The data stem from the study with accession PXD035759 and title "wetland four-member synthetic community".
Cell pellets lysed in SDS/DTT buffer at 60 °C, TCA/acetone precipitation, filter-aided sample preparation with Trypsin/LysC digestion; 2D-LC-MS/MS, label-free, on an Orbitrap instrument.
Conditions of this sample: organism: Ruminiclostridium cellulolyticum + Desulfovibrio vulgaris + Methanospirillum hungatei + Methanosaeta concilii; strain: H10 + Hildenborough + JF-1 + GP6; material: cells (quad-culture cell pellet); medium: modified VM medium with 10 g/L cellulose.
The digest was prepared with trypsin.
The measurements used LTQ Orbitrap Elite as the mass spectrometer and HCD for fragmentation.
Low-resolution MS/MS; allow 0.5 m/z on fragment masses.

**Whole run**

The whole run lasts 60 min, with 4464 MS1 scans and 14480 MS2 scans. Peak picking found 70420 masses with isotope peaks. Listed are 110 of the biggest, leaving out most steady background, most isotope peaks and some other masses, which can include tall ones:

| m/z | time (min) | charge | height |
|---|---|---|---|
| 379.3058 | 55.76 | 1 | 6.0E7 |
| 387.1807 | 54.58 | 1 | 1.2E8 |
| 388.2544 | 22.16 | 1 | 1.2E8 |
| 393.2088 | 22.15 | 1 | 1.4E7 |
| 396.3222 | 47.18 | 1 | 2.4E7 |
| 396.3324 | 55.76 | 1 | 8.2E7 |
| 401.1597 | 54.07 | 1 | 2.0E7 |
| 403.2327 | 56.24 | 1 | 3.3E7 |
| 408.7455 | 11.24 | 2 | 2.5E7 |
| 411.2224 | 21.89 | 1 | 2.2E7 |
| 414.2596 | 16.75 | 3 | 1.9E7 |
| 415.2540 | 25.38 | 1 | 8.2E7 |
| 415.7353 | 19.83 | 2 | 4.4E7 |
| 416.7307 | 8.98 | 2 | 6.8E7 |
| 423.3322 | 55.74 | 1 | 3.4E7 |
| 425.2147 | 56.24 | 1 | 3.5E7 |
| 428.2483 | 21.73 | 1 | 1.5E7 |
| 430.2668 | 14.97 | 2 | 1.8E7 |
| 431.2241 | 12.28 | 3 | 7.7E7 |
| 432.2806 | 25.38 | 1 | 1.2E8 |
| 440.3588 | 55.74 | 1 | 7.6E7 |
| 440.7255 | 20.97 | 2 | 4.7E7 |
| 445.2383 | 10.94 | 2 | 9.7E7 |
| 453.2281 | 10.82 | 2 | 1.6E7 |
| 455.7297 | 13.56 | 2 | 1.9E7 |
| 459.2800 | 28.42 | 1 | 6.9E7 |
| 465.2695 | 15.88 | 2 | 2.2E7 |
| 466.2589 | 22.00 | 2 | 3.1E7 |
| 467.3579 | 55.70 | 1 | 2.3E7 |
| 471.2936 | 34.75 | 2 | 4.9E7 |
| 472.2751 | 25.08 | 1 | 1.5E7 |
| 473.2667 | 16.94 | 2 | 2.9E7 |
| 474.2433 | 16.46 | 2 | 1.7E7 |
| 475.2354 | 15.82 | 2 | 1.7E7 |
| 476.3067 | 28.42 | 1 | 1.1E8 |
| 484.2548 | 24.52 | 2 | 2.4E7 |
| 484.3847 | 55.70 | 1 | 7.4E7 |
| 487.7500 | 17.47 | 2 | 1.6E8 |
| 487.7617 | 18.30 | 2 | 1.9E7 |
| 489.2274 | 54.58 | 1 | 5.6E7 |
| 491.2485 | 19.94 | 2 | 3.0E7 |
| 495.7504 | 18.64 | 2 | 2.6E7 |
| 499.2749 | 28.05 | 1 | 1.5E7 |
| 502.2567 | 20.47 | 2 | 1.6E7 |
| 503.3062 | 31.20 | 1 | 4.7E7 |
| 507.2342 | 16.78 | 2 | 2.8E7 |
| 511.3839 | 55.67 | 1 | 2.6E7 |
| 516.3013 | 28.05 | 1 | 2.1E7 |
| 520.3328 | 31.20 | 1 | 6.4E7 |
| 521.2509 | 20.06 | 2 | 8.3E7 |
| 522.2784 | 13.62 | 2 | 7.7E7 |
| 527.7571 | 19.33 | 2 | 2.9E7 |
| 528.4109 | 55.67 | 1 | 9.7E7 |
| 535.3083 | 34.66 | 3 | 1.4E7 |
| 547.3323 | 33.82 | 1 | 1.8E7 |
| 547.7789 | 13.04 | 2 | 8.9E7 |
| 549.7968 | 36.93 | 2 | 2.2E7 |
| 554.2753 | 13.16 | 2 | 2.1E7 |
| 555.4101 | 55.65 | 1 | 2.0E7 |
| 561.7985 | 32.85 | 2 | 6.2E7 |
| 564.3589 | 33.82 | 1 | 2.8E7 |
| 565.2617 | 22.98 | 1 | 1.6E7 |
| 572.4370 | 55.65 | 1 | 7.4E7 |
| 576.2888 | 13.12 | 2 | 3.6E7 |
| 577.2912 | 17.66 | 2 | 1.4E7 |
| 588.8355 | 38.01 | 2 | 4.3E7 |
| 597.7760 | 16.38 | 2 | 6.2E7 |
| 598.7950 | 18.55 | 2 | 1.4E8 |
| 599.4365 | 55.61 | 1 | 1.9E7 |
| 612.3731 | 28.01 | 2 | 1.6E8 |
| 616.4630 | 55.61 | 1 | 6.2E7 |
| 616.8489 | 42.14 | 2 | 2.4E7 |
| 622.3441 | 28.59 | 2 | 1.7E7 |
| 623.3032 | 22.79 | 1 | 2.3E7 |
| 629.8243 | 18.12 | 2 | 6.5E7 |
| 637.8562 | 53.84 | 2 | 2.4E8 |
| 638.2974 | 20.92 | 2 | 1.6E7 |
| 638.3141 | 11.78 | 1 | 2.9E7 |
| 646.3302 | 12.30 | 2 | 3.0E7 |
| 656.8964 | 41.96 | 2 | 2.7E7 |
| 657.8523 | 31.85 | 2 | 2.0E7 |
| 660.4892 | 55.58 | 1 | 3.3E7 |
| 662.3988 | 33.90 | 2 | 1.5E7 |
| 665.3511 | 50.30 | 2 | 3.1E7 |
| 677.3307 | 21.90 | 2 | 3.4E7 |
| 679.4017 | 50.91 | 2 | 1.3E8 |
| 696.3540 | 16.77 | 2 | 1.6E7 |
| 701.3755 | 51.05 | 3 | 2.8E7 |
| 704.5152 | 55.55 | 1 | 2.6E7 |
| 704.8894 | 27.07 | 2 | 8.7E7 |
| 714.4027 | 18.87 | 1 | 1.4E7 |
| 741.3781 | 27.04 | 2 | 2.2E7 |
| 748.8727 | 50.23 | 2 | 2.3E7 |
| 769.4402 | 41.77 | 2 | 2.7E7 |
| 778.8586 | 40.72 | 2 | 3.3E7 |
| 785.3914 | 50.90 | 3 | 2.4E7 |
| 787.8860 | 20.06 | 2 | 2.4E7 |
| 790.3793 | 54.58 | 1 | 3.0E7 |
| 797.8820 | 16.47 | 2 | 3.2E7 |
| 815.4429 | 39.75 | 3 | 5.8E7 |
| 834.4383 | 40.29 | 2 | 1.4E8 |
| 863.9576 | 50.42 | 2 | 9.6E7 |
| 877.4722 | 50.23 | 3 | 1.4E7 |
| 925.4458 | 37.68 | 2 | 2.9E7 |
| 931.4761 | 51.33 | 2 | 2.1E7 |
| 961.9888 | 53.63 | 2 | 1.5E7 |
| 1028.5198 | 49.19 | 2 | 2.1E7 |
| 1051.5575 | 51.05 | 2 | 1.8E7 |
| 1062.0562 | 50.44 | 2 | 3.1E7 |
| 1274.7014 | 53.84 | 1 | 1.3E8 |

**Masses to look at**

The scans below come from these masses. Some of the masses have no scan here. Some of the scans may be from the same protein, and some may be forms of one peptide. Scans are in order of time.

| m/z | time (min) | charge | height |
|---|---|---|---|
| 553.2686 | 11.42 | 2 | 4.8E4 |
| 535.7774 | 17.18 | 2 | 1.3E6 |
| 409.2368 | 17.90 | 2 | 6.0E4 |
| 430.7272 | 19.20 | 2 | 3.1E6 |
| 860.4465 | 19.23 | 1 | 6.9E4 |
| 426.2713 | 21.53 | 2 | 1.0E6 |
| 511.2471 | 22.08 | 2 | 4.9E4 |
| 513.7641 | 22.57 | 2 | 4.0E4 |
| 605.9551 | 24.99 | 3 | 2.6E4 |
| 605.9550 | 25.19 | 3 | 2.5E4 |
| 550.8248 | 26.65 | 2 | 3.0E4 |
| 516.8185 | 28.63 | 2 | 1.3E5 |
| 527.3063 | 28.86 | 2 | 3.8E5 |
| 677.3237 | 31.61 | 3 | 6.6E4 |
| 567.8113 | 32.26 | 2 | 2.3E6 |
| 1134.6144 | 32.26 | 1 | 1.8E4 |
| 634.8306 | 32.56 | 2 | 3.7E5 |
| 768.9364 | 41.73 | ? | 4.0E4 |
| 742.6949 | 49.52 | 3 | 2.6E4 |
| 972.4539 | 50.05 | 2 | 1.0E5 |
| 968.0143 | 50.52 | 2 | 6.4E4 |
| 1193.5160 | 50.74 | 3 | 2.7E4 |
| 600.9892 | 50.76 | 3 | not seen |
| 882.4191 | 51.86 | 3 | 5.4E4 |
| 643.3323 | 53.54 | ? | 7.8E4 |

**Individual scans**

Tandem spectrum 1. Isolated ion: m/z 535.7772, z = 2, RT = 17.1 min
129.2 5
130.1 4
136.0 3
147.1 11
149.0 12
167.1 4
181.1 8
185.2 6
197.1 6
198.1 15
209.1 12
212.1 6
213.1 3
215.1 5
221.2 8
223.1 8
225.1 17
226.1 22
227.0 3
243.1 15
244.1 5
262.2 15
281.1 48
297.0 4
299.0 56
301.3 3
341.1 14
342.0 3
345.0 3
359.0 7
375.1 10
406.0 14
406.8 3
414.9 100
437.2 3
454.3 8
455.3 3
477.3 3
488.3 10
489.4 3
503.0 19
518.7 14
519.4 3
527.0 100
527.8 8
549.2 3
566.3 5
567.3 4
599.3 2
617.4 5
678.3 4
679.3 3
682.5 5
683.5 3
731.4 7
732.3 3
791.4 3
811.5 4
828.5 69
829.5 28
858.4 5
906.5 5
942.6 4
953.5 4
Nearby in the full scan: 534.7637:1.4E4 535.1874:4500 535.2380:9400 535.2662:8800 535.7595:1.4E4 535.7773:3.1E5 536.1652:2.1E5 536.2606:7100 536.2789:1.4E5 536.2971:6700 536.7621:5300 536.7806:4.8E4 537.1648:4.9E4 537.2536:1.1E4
Putative peptide: QNPNELLDK, firm, 99%
Protein: IMP dehydrogenase/GMP reductase (Ccel_0394, B8I5W2)
Peak labels: y1-H2O = 129.2 | y1 = 147.1 | a2 = 215.1 | b2-H2O = 225.1 | b2-NH3 = 226.1 | b2 = 243.1 | y2 = 262.2 | y3 = 375.1 | y7 2+ = 414.9 | b4-NH3 = 437.2 | b4 = 454.3 | b4 isotope = 455.3 | y4 = 488.3 | y4 isotope = 489.4 | parent-H2O 2+ = 527.0 | b5-NH3 = 566.3 | y5-H2O = 599.3 | y5 = 617.4 | b6-H2O = 678.3 | y6 = 731.4 | y6 isotope = 732.3 | b7-H2O = 791.4 | y7-NH3 = 811.5 | y7 = 828.5 | y7 isotope = 829.5 | b8-H2O = 906.5 | y8 = 942.6

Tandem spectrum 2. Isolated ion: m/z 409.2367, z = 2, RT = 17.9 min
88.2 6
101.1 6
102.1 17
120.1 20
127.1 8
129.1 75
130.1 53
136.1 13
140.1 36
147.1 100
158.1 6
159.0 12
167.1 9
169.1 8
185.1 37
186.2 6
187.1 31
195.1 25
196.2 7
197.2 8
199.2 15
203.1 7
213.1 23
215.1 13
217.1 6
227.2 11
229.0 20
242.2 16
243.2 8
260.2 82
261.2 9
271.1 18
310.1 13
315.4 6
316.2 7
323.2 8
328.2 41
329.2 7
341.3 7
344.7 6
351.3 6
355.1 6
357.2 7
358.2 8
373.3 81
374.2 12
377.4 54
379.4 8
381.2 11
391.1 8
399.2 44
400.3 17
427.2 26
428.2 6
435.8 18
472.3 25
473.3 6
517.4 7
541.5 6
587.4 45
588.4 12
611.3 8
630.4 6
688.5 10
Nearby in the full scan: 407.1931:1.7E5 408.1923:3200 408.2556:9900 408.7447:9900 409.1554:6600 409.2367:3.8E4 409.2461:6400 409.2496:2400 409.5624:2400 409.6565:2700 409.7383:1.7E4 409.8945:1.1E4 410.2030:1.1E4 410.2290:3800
Putative peptide: ETDVLLK, firm, 99%
Protein: Pantothenate synthetase (panC, B8I2Z3)
Peak labels: a1 = 102.1 | y1-H2O = 129.1 | y1 = 147.1 | a2 = 203.1 | b2-H2O = 213.1 | y2-H2O = 242.2 | y2 = 260.2 | b3-H2O = 328.2 | y6 2+ = 344.7 | y3 = 373.3 | y3 isotope = 374.2 | b4-H2O = 427.2 | b4-H2O isotope = 428.2 | y4 = 472.3 | y4 isotope = 473.3 | y5 = 587.4 | y5 isotope = 588.4 | y6 = 688.5

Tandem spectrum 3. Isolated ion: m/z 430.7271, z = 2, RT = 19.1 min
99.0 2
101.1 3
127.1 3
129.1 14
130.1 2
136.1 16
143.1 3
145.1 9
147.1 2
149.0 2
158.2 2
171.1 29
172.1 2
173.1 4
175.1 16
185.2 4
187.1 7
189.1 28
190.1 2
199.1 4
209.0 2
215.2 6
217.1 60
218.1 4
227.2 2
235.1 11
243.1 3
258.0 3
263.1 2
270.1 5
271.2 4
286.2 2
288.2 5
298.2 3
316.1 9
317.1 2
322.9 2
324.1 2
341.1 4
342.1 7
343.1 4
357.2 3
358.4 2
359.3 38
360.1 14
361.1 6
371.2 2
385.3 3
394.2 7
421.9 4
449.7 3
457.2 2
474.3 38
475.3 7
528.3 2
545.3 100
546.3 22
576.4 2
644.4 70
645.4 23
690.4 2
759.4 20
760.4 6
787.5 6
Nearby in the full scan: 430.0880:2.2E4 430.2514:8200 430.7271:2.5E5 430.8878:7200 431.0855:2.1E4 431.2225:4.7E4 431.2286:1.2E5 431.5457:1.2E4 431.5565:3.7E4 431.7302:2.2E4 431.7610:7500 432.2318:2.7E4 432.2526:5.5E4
Putative peptide: TDVADALR, firm, 99%
Protein: S-adenosylmethionine synthase (metK, B8I4C1)
Peak labels: y1-NH3 = 158.2 | y1 = 175.1 | a2 = 189.1 | b2-H2O = 199.1 | b2 = 217.1 | y2-H2O = 270.1 | b3-H2O = 298.2 | b3 = 316.1 | y3-NH3 = 342.1 | y3 = 359.3 | y4 = 474.3 | y4 isotope = 475.3 | y5-NH3 = 528.3 | y5 = 545.3 | y5 isotope = 546.3 | y6 = 644.4 | y6 isotope = 645.4 | y7 = 759.4 | y7 isotope = 760.4

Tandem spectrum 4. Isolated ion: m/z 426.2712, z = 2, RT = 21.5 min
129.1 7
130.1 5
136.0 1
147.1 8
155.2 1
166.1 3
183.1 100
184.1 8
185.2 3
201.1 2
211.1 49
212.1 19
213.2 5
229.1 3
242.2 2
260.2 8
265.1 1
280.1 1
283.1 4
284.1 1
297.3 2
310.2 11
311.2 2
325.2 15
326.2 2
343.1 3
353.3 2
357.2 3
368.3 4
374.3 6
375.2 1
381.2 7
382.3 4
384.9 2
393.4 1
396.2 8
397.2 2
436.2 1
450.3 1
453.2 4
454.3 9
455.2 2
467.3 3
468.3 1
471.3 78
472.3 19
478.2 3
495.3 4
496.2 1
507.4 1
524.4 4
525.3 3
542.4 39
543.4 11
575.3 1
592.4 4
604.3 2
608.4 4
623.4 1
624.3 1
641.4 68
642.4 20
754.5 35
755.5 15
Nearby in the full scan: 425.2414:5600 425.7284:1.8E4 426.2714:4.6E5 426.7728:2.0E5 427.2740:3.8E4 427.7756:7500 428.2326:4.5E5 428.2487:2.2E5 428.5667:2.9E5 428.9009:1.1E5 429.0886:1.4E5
Putative peptide: PLVAPNLK, firm, 99%
Protein: S-layer domain protein (Ccel_0289, B8I596)
Peak labels: y1-H2O = 129.1 | y1 = 147.1 | a2 = 183.1 | b2 = 211.1 | y2 = 260.2 | b3 = 310.2 | y3-NH3 = 357.2 | y3 = 374.3 | y3 isotope = 375.2 | b4 = 381.2 | y4-H2O = 453.2 | y4-NH3 = 454.3 | y4-NH3 isotope = 455.2 | y4 = 471.3 | y4 isotope = 472.3 | b5 = 478.2 | y5-H2O = 524.4 | y5 = 542.4 | y5 isotope = 543.4 | b6 = 592.4 | y6 = 641.4 | y6 isotope = 642.4 | y7 = 754.5 | y7 isotope = 755.5

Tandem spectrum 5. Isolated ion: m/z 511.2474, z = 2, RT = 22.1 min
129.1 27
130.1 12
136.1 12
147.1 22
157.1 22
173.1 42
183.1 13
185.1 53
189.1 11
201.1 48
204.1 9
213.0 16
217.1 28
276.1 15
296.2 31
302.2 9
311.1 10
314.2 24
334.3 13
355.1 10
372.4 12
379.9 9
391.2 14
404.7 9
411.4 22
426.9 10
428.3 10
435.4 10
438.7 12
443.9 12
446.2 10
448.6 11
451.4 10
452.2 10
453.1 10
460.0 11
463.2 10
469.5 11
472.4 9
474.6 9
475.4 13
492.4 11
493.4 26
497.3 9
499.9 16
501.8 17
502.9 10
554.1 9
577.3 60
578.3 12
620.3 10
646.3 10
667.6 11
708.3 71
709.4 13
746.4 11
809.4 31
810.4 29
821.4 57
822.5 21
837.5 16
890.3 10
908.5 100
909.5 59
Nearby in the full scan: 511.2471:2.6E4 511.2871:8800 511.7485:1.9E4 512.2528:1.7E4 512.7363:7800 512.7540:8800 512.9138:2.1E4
Putative peptide: ISLMGEDEK, firm, 99%
Protein: Amino acid adenylation domain protein (Ccel_0980, B8I982)
Peak labels: y1-H2O = 129.1 | y1 = 147.1 | a2 = 173.1 | b2-H2O = 183.1 | b2 = 201.1 | y2 = 276.1 | b3-H2O = 296.2 | b3 = 314.2 | y3 = 391.2 | y7 2+ = 411.4 | y5 = 577.3 | y5 isotope = 578.3 | y6 = 708.3 | y6 isotope = 709.4 | b7 = 746.4 | y7 = 821.4 | y7 isotope = 822.5 | y8 = 908.5 | y8 isotope = 909.5

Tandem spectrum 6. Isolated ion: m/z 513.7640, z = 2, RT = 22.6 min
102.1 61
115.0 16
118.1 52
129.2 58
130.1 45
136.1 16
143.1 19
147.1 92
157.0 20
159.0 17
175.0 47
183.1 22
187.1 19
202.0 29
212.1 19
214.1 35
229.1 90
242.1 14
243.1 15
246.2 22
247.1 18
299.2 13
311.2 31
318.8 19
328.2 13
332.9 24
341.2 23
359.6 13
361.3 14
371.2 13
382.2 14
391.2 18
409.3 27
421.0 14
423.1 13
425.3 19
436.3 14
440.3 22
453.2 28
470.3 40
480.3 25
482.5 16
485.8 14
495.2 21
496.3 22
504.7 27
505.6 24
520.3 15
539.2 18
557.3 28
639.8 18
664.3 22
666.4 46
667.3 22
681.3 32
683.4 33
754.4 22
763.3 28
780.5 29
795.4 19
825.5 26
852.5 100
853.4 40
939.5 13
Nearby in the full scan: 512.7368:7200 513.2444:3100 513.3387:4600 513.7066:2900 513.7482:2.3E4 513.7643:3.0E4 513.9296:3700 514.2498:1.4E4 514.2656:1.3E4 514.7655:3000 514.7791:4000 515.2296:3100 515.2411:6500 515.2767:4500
Putative peptide: no reliable match

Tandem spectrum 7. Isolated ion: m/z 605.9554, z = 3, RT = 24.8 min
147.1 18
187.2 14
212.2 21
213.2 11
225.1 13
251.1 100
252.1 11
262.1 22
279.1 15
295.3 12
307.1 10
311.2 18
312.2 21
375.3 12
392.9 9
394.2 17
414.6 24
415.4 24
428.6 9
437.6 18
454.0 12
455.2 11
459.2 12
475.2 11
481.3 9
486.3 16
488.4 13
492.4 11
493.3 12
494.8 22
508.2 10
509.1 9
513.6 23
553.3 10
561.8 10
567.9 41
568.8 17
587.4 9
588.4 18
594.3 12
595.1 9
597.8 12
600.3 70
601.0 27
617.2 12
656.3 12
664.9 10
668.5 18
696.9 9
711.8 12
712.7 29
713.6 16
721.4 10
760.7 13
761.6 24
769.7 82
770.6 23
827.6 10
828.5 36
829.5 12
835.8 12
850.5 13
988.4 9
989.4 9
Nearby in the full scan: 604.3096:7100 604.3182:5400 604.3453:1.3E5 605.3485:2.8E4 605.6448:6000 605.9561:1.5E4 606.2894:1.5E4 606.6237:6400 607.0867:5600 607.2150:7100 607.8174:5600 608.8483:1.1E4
Relative to scan 1, this peptide measures about 745.30 Da heavier. Recurring here: scan 1's y1, y2, y3, y4, y5 and y7. Shifted by that mass: scan 1's b2 to 988.4 (b8 here).
Putative peptide: DYDSHKQNPNELLDK, firm, 99%
Protein: IMP dehydrogenase/GMP reductase (Ccel_0394, B8I5W2)
Peak labels: y1 = 147.1 | a2 = 251.1 | y2 = 262.1 | b2 = 279.1 | y3 = 375.3 | b3 = 394.2 | b4 = 481.3 | y4 = 488.4 | b8 2+ = 494.8 | y14 3+ = 567.9 | y5 = 617.2 | b11 2+ = 664.9 | y11 2+ = 668.5 | b12 2+ = 721.4 | y13 2+ = 769.7 | y7 = 828.5 | y7 isotope = 829.5 | b8 = 988.4

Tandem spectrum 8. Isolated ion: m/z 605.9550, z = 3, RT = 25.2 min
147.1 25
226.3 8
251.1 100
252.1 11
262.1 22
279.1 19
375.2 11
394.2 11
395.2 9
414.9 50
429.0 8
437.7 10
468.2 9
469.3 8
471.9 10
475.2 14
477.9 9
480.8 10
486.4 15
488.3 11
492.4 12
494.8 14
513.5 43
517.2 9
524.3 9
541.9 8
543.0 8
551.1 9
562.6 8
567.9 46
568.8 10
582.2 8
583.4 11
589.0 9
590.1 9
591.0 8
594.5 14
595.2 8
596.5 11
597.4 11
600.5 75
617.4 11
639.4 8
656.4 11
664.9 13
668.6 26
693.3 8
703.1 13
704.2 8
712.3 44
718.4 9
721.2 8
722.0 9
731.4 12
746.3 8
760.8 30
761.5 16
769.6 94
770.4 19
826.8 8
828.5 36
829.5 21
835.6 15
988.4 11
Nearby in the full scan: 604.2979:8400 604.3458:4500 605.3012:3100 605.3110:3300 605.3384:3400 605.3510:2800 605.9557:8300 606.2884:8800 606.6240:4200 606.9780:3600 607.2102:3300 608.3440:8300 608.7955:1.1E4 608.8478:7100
Same precursor as scan 7 and at about the same time. Shared peaks include that scan's y2, y3, y4, y5, y7, y11 2+, y13 2+ and y14 3+.
Putative peptide: DYDSHKQNPNELLDK, firm, 99%
Protein: IMP dehydrogenase/GMP reductase (Ccel_0394, B8I5W2)
Peak labels: y1 = 147.1 | a2 = 251.1 | y2 = 262.1 | b2 = 279.1 | y3 = 375.2 | b3 = 394.2 | y7 2+ = 414.9 | b7 2+ = 437.7 | y8 2+ = 471.9 | y4 = 488.3 | b8 2+ = 494.8 | y13 3+ = 513.5 | y14 3+ = 567.9 | y5 = 617.4 | b11 2+ = 664.9 | y11 2+ = 668.6 | y12 2+ or b12-H2O 2+ = 712.3 | y6 = 731.4 | b6 = 746.3 | y13 2+ = 769.6 | y7 = 828.5 | y7 isotope = 829.5 | b14 2+ = 835.6 | b8 = 988.4

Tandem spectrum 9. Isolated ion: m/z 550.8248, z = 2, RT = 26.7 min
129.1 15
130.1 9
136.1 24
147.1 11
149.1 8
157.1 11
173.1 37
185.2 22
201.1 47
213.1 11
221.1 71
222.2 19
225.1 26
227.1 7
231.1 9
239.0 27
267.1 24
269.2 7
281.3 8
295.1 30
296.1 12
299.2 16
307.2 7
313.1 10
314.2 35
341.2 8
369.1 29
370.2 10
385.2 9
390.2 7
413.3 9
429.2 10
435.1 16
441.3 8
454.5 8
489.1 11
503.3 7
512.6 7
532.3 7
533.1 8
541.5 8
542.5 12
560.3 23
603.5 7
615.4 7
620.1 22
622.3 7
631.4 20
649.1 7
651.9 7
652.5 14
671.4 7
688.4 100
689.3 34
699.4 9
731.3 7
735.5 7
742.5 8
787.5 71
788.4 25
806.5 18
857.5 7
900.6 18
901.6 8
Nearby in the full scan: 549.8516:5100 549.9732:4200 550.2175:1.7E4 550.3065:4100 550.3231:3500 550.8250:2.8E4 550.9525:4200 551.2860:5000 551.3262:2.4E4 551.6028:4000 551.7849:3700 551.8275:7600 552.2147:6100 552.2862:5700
Putative peptide: SLIVGAGINTR, firm, 99%
Protein: IMP dehydrogenase/GMP reductase (Ccel_0394, B8I5W2)
Peak labels: y1-H2O = 157.1 | a2 = 173.1 | b2 = 201.1 | y6-H2O 2+ = 307.2 | b3 = 314.2 | a4 or y8-H2O 2+ = 385.2 | y3 = 390.2 | b4 = 413.3 | y4 = 503.3 | y5 = 560.3 | y6 = 631.4 | y7-NH3 = 671.4 | y7 = 688.4 | y7 isotope = 689.3 | y8 = 787.5 | y8 isotope = 788.4 | y9 = 900.6 | y9 isotope = 901.6

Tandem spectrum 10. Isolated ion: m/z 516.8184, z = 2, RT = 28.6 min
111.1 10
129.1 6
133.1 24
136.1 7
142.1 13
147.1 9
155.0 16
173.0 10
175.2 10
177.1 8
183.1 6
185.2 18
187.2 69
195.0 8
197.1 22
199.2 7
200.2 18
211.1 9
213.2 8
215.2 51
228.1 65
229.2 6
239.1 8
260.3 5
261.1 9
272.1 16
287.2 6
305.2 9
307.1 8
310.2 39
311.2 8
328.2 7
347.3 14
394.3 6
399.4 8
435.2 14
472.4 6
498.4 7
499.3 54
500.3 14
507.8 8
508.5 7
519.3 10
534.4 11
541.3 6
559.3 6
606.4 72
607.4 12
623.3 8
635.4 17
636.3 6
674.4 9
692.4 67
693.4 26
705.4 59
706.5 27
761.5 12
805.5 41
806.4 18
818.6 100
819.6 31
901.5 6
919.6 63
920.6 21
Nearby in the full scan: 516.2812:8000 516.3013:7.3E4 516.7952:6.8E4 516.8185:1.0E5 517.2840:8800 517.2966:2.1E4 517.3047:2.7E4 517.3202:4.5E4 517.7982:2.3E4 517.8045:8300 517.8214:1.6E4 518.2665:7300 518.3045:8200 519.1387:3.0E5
Putative peptide: ITLVSATSIK, firm, 99%
Protein: IMP dehydrogenase/GMP reductase (Ccel_0394, B8I5W2)
Peak labels: y1-H2O = 129.1 | y1 = 147.1 | a2 = 187.2 | b2-H2O = 197.1 | b2 = 215.2 | y2 = 260.3 | b3-H2O = 310.2 | b3 = 328.2 | y3 = 347.3 | a4 = 399.4 | parent-H2O 2+ = 507.8 | y5 = 519.3 | y6 = 606.4 | y6 isotope = 607.4 | y7 = 705.4 | y7 isotope = 706.5 | y8 = 818.6 | y8 isotope = 819.6 | y9-H2O = 901.5 | y9 = 919.6 | y9 isotope = 920.6

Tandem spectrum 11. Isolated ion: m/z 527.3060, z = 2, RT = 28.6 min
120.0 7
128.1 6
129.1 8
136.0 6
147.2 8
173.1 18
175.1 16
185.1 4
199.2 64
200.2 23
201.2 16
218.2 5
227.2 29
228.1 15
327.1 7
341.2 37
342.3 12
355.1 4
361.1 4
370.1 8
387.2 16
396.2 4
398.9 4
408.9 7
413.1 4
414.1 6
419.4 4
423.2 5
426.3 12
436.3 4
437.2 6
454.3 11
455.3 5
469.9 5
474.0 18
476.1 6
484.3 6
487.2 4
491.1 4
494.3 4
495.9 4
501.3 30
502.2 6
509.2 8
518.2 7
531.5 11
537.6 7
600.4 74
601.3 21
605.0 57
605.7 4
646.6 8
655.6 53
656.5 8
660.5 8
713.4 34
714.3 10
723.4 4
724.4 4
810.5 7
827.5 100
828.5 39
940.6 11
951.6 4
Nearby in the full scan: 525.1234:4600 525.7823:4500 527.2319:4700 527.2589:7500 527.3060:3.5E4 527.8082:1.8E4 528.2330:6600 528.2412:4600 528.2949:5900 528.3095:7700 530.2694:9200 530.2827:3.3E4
Putative peptide: LLNIVNPDR, firm, 99%
Protein: Pantothenate synthetase (panC, B8I2Z3)
Peak labels: y1 = 175.1 | a2 = 199.2 | b2 = 227.2 | b3 = 341.2 | y3-NH3 = 370.1 | y3 = 387.2 | a4 = 426.3 | b4-H2O = 436.3 | b4 = 454.3 | y4-NH3 = 484.3 | y4 = 501.3 | y4 isotope = 502.2 | y5 = 600.4 | y5 isotope = 601.3 | y6 = 713.4 | y6 isotope = 714.3 | y7-NH3 = 810.5 | y7 = 827.5 | y7 isotope = 828.5 | y8 = 940.6

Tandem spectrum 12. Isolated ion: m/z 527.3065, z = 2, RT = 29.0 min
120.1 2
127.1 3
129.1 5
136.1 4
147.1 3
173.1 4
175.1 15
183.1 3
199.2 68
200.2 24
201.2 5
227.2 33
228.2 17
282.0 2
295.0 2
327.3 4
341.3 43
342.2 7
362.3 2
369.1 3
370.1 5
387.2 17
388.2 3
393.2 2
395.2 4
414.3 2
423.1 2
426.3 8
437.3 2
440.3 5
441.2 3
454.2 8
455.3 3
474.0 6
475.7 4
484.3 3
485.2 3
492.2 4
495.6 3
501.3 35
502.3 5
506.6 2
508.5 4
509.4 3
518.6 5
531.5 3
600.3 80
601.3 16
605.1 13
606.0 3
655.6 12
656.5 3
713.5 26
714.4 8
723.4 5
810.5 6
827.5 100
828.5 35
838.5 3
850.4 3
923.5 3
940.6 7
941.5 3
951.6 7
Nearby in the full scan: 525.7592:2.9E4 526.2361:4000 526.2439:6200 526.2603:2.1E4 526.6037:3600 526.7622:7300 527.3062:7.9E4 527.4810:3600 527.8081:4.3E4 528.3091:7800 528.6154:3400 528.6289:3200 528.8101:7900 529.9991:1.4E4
The same precursor as scan 11 and at about the same time. Recurring here: that scan's b4, y1, y3, y4, y5, y6, y7 and y8.
Putative peptide: LLNIVNPDR, firm, 99%
Protein: Pantothenate synthetase (panC, B8I2Z3)
Peak labels: y1 = 175.1 | a2 = 199.2 | b2 = 227.2 | b3 = 341.3 | y3 = 387.2 | y3 isotope = 388.2 | y7 2+ = 414.3 | a4 = 426.3 | b4-NH3 = 437.3 | b4 = 454.2 | b4 isotope = 455.3 | y4-NH3 = 484.3 | y4 = 501.3 | y4 isotope = 502.3 | y5 = 600.3 | y5 isotope = 601.3 | y6 = 713.5 | y6 isotope = 714.4 | y7-NH3 = 810.5 | y7 = 827.5 | y7 isotope = 828.5 | y8-NH3 = 923.5 | y8 = 940.6 | y8 isotope = 941.5

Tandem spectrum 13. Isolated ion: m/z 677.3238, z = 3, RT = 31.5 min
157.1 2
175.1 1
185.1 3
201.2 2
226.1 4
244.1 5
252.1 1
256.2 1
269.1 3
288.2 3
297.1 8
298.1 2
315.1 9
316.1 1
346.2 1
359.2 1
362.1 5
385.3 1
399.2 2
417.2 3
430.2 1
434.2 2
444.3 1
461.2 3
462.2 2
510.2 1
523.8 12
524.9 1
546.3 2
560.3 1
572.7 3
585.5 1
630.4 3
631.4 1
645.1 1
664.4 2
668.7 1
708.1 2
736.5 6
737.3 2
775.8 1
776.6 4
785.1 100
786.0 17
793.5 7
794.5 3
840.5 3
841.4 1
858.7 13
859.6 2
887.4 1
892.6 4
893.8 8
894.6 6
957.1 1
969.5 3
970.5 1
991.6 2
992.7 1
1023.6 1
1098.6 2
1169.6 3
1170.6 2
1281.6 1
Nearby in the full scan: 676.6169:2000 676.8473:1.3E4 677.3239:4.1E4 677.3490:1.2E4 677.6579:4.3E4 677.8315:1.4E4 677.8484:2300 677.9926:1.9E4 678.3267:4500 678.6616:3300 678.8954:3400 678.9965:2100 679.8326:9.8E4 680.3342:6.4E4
Putative peptide: ENAFPGSGNLRPEDEELR, firm, 99%
Protein: Transposase IS3/IS911 family protein (Ccel_1560, B8I2B9)
Peak labels: b2-H2O = 226.1 | b2 = 244.1 | y2 = 288.2 | b3-H2O = 297.1 | b3 = 315.1 | y3 = 417.2 | y14 3+ = 523.8 | y4 = 546.3 | y13 2+ = 736.5 | y14 2+ = 785.1 | y15 2+ = 858.7 | y16 2+ = 893.8 | b10-H2O = 969.5 | b10-H2O isotope = 970.5

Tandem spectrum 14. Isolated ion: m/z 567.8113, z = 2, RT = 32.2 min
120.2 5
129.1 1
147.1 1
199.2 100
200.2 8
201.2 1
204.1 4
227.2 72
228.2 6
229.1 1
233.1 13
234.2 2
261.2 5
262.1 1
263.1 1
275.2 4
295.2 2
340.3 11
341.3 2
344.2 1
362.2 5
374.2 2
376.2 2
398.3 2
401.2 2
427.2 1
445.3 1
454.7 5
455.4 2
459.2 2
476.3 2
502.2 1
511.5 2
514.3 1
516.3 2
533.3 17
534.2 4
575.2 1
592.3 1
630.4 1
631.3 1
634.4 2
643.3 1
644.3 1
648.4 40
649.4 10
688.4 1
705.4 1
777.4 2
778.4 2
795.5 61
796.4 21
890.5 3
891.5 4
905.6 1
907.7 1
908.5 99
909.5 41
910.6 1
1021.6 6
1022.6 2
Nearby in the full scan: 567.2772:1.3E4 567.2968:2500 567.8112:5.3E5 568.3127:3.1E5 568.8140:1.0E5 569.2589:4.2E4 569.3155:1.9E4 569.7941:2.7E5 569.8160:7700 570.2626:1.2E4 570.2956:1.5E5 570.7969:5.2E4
Putative peptide: LILFDGNSAGK, firm, 99%
Protein: DUF4825 domain-containing protein (Ccel_0433, B8I5Z9)
Peak labels: imm F = 120.2 | a2 = 199.2 | y2 = 204.1 | b2 = 227.2 | y3 = 275.2 | b3 = 340.3 | y4 = 362.2 | y8 2+ = 398.3 | y9 2+ = 454.7 | y5-NH3 = 459.2 | y5 = 476.3 | y6-NH3 = 516.3 | y6 = 533.3 | y6 isotope = 534.2 | y7 = 648.4 | y7 isotope = 649.4 | y8-H2O = 777.4 | y8 = 795.5 | y8 isotope = 796.4 | y9-H2O = 890.5 | y9-NH3 = 891.5 | y9 = 908.5 | y9 isotope = 909.5 | y10 = 1021.6 | y10 isotope = 1022.6

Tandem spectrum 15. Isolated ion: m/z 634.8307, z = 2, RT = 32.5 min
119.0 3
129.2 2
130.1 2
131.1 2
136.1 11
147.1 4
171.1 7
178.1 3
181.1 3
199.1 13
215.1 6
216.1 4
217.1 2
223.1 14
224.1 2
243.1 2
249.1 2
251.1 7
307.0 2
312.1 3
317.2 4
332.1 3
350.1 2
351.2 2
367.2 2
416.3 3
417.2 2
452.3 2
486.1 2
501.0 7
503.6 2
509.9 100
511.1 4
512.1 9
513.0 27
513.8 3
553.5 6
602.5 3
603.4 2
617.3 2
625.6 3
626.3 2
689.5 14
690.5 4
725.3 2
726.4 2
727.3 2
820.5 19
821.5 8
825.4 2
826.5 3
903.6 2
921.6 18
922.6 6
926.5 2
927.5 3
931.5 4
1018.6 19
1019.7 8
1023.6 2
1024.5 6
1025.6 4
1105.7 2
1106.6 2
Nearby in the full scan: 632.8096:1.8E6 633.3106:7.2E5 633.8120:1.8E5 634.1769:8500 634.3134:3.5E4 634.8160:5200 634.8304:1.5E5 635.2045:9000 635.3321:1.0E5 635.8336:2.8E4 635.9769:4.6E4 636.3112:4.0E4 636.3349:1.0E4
Putative peptide: YSPTMSSVVGLK, firm, 99%
Protein: DUF4825 domain-containing protein (Ccel_0433, B8I5Z9)
Peak labels: y1-H2O = 129.2 | y1 = 147.1 | a2 = 223.1 | b2 = 251.1 | y3 = 317.2 | y4 = 416.3 | y10 2+ = 509.9 | y11 2+ = 553.5 | y6 = 602.5 | y7 = 689.5 | y7 isotope = 690.5 | y8 = 820.5 | y8 isotope = 821.5 | a8 = 825.4 | y9 = 921.6 | y9 isotope = 922.6 | y10 = 1018.6 | y10 isotope = 1019.7 | y11 = 1105.7 | y11 isotope = 1106.6

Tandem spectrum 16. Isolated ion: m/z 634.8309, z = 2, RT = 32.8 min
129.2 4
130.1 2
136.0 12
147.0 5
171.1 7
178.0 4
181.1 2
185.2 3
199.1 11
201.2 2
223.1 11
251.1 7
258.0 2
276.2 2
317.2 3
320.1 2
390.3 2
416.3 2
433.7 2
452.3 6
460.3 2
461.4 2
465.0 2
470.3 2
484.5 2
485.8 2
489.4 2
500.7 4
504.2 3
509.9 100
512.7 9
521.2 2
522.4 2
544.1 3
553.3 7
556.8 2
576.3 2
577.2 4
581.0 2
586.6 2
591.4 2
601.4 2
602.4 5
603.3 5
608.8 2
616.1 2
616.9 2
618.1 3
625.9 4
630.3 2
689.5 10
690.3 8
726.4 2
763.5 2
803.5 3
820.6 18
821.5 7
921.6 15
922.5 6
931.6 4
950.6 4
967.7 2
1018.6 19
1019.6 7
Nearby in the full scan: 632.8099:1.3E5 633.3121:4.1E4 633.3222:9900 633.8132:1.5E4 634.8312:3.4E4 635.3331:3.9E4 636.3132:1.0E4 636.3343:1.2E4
The same precursor as scan 15 and at about the same time. Shared peaks include that scan's y4, y6, y7, y8, y9, y10, y10 2+ and y11 2+.
Putative peptide: YSPTMSSVVGLK, firm, 99%
Protein: DUF4825 domain-containing protein (Ccel_0433, B8I5Z9)
Peak labels: y1-H2O = 129.2 | y1 = 147.0 | a2 = 223.1 | b2 = 251.1 | y3 = 317.2 | y4 = 416.3 | y10 2+ = 509.9 | y11 2+ = 553.3 | y6 = 602.4 | parent-H2O 2+ = 625.9 | y7 = 689.5 | y8-NH3 = 803.5 | y8 = 820.6 | y8 isotope = 821.5 | y9 = 921.6 | y9 isotope = 922.5 | y10 = 1018.6 | y10 isotope = 1019.6

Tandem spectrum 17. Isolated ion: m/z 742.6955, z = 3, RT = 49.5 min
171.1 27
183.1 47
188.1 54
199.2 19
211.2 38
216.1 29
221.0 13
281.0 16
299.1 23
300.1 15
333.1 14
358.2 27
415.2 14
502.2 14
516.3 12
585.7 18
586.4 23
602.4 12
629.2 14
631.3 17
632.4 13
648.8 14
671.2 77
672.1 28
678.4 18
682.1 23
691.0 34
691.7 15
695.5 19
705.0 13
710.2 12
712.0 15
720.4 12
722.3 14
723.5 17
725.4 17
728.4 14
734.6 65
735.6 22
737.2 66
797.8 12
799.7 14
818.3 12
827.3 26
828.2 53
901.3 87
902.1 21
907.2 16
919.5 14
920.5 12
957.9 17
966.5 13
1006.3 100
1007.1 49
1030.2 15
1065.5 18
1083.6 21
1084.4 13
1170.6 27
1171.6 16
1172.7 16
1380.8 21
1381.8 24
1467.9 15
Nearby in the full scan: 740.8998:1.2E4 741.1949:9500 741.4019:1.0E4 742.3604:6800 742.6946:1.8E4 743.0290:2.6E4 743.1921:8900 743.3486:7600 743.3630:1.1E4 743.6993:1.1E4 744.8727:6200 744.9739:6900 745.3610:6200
Putative peptide: NTPIFWSPLSGDDTSFKADK, firm, 99%
Protein: DUF4825 domain-containing protein (Ccel_0433, B8I5Z9)
Peak labels: a2 = 188.1 | b2-NH3 = 199.2 | b2 = 216.1 | y3 = 333.1 | y11 2+ = 585.7 | y18 3+ = 671.2 | y6-NH3 = 678.4 | y13-H2O 2+ = 682.1 | y13 2+ = 691.0 | y6 = 695.5 | y19 3+ = 705.0 | y14 2+ = 734.6 | parent-H2O 3+ = 737.2 | y15 2+ = 827.3 | y16 2+ = 901.3 | y17 2+ = 957.9 | y18 2+ = 1006.3 | y10 = 1083.6 | y10 isotope = 1084.4 | y11 = 1170.6 | y11 isotope = 1171.6 | y13 = 1380.8 | y14 = 1467.9

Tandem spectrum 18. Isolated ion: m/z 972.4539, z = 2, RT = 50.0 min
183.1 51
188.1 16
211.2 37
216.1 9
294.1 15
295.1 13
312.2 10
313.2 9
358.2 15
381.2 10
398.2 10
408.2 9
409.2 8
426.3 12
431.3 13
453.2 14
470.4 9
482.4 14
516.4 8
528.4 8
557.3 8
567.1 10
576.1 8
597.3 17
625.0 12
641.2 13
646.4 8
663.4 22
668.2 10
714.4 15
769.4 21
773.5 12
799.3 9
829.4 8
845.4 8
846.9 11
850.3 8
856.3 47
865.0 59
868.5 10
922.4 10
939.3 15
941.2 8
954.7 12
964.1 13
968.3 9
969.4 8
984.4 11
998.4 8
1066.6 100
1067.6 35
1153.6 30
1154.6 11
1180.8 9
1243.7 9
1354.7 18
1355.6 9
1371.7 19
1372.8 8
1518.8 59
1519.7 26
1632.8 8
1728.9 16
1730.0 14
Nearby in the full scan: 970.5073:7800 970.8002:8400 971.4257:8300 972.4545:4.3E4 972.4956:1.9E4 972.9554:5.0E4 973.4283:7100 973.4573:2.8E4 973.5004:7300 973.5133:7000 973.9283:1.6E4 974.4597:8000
Putative peptide: NTPIFW[+31.9898]SPLSGDDTSFK, good, 90%
Protein: DUF4825 domain-containing protein (Ccel_0433, B8I5Z9)
Peak labels: a2 = 188.1 | b2 = 216.1 | y2 = 294.1 | b3 = 313.2 | y3 = 381.2 | a4 = 398.2 | b4 = 426.3 | y4 = 482.4 | y5 = 597.3 | y7 = 769.4 | b6-H2O = 773.5 | y8 = 856.3 | y15 2+ = 865.0 | y10 = 1066.6 | y10 isotope = 1067.6 | y11 = 1153.6 | y11 isotope = 1154.6 | y12-NH3 = 1354.7 | y12-NH3 isotope = 1355.6 | y12 = 1371.7 | y12 isotope = 1372.8 | y13 = 1518.8 | y13 isotope = 1519.7 | b15-H2O = 1632.8 | y15 = 1728.9 | y15 isotope = 1730.0

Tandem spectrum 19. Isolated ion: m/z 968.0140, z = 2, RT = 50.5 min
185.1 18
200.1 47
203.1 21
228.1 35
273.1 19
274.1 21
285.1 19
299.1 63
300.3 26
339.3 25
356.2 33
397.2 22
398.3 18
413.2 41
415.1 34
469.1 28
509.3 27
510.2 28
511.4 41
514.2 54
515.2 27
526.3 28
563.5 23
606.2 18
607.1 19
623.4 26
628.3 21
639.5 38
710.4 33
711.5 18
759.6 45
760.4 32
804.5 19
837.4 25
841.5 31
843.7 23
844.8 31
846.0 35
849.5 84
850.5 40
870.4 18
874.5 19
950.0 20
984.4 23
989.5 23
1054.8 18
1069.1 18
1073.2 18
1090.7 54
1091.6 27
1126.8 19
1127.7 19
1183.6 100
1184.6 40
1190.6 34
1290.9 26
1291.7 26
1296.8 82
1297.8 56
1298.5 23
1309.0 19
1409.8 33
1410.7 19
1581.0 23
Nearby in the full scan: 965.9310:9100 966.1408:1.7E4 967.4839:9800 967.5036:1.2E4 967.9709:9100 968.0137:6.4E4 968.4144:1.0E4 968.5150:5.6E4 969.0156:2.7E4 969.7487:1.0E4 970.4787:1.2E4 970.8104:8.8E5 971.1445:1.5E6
Putative peptide: NIQGLILGGGYPELYAEK, firm, 99%
Protein: Cobyrinate a,c-diamide synthase (cbiA, B8I0R4)
Peak labels: a2 = 200.1 | b2 = 228.1 | b3-NH3 = 339.3 | b3 = 356.2 | b4 = 413.2 | b5-NH3 = 509.3 | y4 = 510.2 | b5 = 526.3 | y5-NH3 = 606.2 | y5 = 623.4 | b6 = 639.5 | y7 = 849.5 | y7 isotope = 850.5 | y10 = 1126.8 | y11 = 1183.6 | y11 isotope = 1184.6 | y12 = 1296.8 | y12 isotope = 1297.8 | y13 = 1409.8 | y13 isotope = 1410.7

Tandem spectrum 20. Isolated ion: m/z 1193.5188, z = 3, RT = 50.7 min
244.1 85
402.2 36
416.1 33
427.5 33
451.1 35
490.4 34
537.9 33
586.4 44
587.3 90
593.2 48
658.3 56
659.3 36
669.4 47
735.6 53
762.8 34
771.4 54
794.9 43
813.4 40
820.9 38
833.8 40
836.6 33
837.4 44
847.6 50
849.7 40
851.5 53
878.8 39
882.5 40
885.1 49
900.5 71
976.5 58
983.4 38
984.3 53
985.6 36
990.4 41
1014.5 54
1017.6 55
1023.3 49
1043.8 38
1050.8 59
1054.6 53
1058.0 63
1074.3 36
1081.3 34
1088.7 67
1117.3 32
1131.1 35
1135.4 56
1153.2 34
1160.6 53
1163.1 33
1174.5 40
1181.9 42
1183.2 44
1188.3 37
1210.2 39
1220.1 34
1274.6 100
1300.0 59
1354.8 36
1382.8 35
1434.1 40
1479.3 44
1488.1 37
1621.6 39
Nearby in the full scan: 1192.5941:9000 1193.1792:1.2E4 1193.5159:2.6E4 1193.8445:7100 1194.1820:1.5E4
Putative peptide: no reliable match

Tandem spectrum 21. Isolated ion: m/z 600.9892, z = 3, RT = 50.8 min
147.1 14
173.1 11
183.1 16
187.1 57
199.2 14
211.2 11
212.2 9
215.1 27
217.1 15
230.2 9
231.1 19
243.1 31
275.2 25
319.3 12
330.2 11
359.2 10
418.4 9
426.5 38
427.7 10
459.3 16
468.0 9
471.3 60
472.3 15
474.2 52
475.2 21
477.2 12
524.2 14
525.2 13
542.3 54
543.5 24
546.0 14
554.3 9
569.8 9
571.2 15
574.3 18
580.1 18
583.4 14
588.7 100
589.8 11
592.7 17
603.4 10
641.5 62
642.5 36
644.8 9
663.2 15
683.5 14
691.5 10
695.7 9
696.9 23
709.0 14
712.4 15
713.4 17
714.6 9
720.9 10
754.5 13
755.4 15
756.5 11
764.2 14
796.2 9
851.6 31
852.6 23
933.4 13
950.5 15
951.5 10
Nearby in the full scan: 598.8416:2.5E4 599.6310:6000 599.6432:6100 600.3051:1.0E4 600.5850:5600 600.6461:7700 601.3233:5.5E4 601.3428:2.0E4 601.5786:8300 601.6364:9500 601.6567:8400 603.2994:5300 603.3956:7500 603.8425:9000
Against scan 4, this peptide measures about 949.42 Da heavier. Shared peaks include scan 4's y1, y4, y5, y6 and y7.
Putative peptide: LESFPFNDPLVAPNLK, firm, 99%
Protein: S-layer domain protein (Ccel_0289, B8I596)
Peak labels: y1 = 147.1 | a2 = 215.1 | b2 = 243.1 | b3 = 330.2 | y8 2+ = 426.5 | y4 = 471.3 | y4 isotope = 472.3 | b4 = 477.2 | b9 2+ = 524.2 | y5 = 542.3 | y5 isotope = 543.5 | b5 = 574.3 | y6 = 641.5 | y12 2+ = 663.2 | y7 = 754.5 | y8 = 851.6

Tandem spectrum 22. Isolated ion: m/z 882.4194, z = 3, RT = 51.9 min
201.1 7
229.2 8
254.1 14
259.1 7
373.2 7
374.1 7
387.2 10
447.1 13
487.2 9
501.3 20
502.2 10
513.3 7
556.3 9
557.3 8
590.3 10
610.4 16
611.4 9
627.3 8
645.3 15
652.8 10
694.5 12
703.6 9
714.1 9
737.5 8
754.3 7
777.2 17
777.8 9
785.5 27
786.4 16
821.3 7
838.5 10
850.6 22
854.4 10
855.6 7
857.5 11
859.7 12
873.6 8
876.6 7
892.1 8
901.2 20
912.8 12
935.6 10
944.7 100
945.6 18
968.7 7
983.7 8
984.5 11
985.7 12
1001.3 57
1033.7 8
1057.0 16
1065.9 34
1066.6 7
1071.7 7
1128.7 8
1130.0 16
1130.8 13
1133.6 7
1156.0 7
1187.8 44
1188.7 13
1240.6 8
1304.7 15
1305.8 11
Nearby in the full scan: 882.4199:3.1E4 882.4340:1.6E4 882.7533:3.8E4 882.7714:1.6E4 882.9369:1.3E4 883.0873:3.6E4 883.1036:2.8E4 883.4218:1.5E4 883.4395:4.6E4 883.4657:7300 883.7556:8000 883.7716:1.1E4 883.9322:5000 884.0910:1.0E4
Putative peptide: ASLDEEISTFM[+15.9949]TPFSHLIYGNEK, firm, 99%
Protein: IMP dehydrogenase/GMP reductase (Ccel_0394, B8I5W2)
Peak labels: b3-H2O = 254.1 | y3-NH3 = 373.2 | b4 = 387.2 | y4 = 447.1 | y8 2+ = 487.2 | y5 = 610.4 | b6-H2O = 627.3 | b6 = 645.3 | y11 2+ = 652.8 | y12-H2O 2+ = 694.5 | y12 2+ = 703.6 | y13 2+ = 777.2 | y14 2+ = 850.6 | parent-H2O 3+ = 876.6 | y15-H2O 2+ = 892.1 | y15 2+ = 901.2 | y16-H2O 2+ = 935.6 | y16 2+ = 944.7 | y17 2+ = 1001.3 | y18 2+ = 1065.9 | b20 2+ = 1128.7 | y19 2+ = 1130.0 | y20 2+ = 1187.8 | b11 = 1240.6 | y11 = 1304.7 | y11 isotope = 1305.8

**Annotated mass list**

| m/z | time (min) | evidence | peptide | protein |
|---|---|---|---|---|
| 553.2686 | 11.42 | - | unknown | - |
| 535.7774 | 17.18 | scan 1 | QNPNELLDK | IMP dehydrogenase/GMP reductase (B8I5W2) |
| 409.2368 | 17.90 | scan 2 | ETDVLLK | panC |
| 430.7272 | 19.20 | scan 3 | TDVADALR | metK |
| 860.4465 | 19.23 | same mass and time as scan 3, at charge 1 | TDVADALR | metK |
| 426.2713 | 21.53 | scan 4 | PLVAPNLK | S-layer domain protein (B8I596) |
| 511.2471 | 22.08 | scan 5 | ISLMGEDEK | Amino acid adenylation domain protein (B8I982) |
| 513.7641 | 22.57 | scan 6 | unknown | - |
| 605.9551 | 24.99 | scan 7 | DYDSHKQNPNELLDK | IMP dehydrogenase/GMP reductase (B8I5W2) |
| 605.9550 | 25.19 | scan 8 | DYDSHKQNPNELLDK | IMP dehydrogenase/GMP reductase (B8I5W2) |
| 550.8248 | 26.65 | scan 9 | SLIVGAGINTR | IMP dehydrogenase/GMP reductase (B8I5W2) |
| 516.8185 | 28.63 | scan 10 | ITLVSATSIK | IMP dehydrogenase/GMP reductase (B8I5W2) |
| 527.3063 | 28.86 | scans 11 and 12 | LLNIVNPDR | panC |
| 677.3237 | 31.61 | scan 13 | ENAFPGSGNLRPEDEELR | Transposase IS3/IS911 family protein (B8I2B9) |
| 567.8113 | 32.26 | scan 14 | LILFDGNSAGK | DUF4825 domain-containing protein (B8I5Z9) |
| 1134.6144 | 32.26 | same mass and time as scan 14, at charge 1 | LILFDGNSAGK | DUF4825 domain-containing protein (B8I5Z9) |
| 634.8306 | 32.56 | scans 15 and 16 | YSPTMSSVVGLK | DUF4825 domain-containing protein (B8I5Z9) |
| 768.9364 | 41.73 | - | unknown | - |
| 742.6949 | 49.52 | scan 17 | NTPIFWSPLSGDDTSFKADK | DUF4825 domain-containing protein (B8I5Z9) |
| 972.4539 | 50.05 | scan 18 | NTPIFW[+31.9898]SPLSGDDTSFK | DUF4825 domain-containing protein (B8I5Z9) |
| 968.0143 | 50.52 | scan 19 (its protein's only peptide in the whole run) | NIQGLILGGGYPELYAEK | cbiA (rests on one peptide) |
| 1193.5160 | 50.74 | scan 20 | unknown | - |
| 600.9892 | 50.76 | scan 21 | LESFPFNDPLVAPNLK | S-layer domain protein (B8I596) |
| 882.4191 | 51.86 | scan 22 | ASLDEEISTFM[+15.9949]TPFSHLIYGNEK | IMP dehydrogenase/GMP reductase (B8I5W2) |
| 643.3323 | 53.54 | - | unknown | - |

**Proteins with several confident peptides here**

- Scans 1, 7, 8, 9, 10 and 22: 5 peptides of IMP dehydrogenase/GMP reductase (Ccel_0394, B8I5W2). These scans cover residues 157-179, 214-228, 231-241 and 475-484 of its 500 residues.
- Scans 2, 11 and 12: 2 peptides of Pantothenate synthetase (panC, B8I2Z3). These scans cover residues 134-142 and 218-224 of its 281 residues.
- Scans 4 and 21: 2 peptides of S-layer domain protein (Ccel_0289, B8I596). These scans cover residues 315-330 of its 534 residues.
- Scans 14, 15, 16, 17 and 18: 4 peptides of DUF4825 domain-containing protein (Ccel_0433, B8I5Z9). These scans cover residues 202-213, 234-244 and 254-273 of its 313 residues.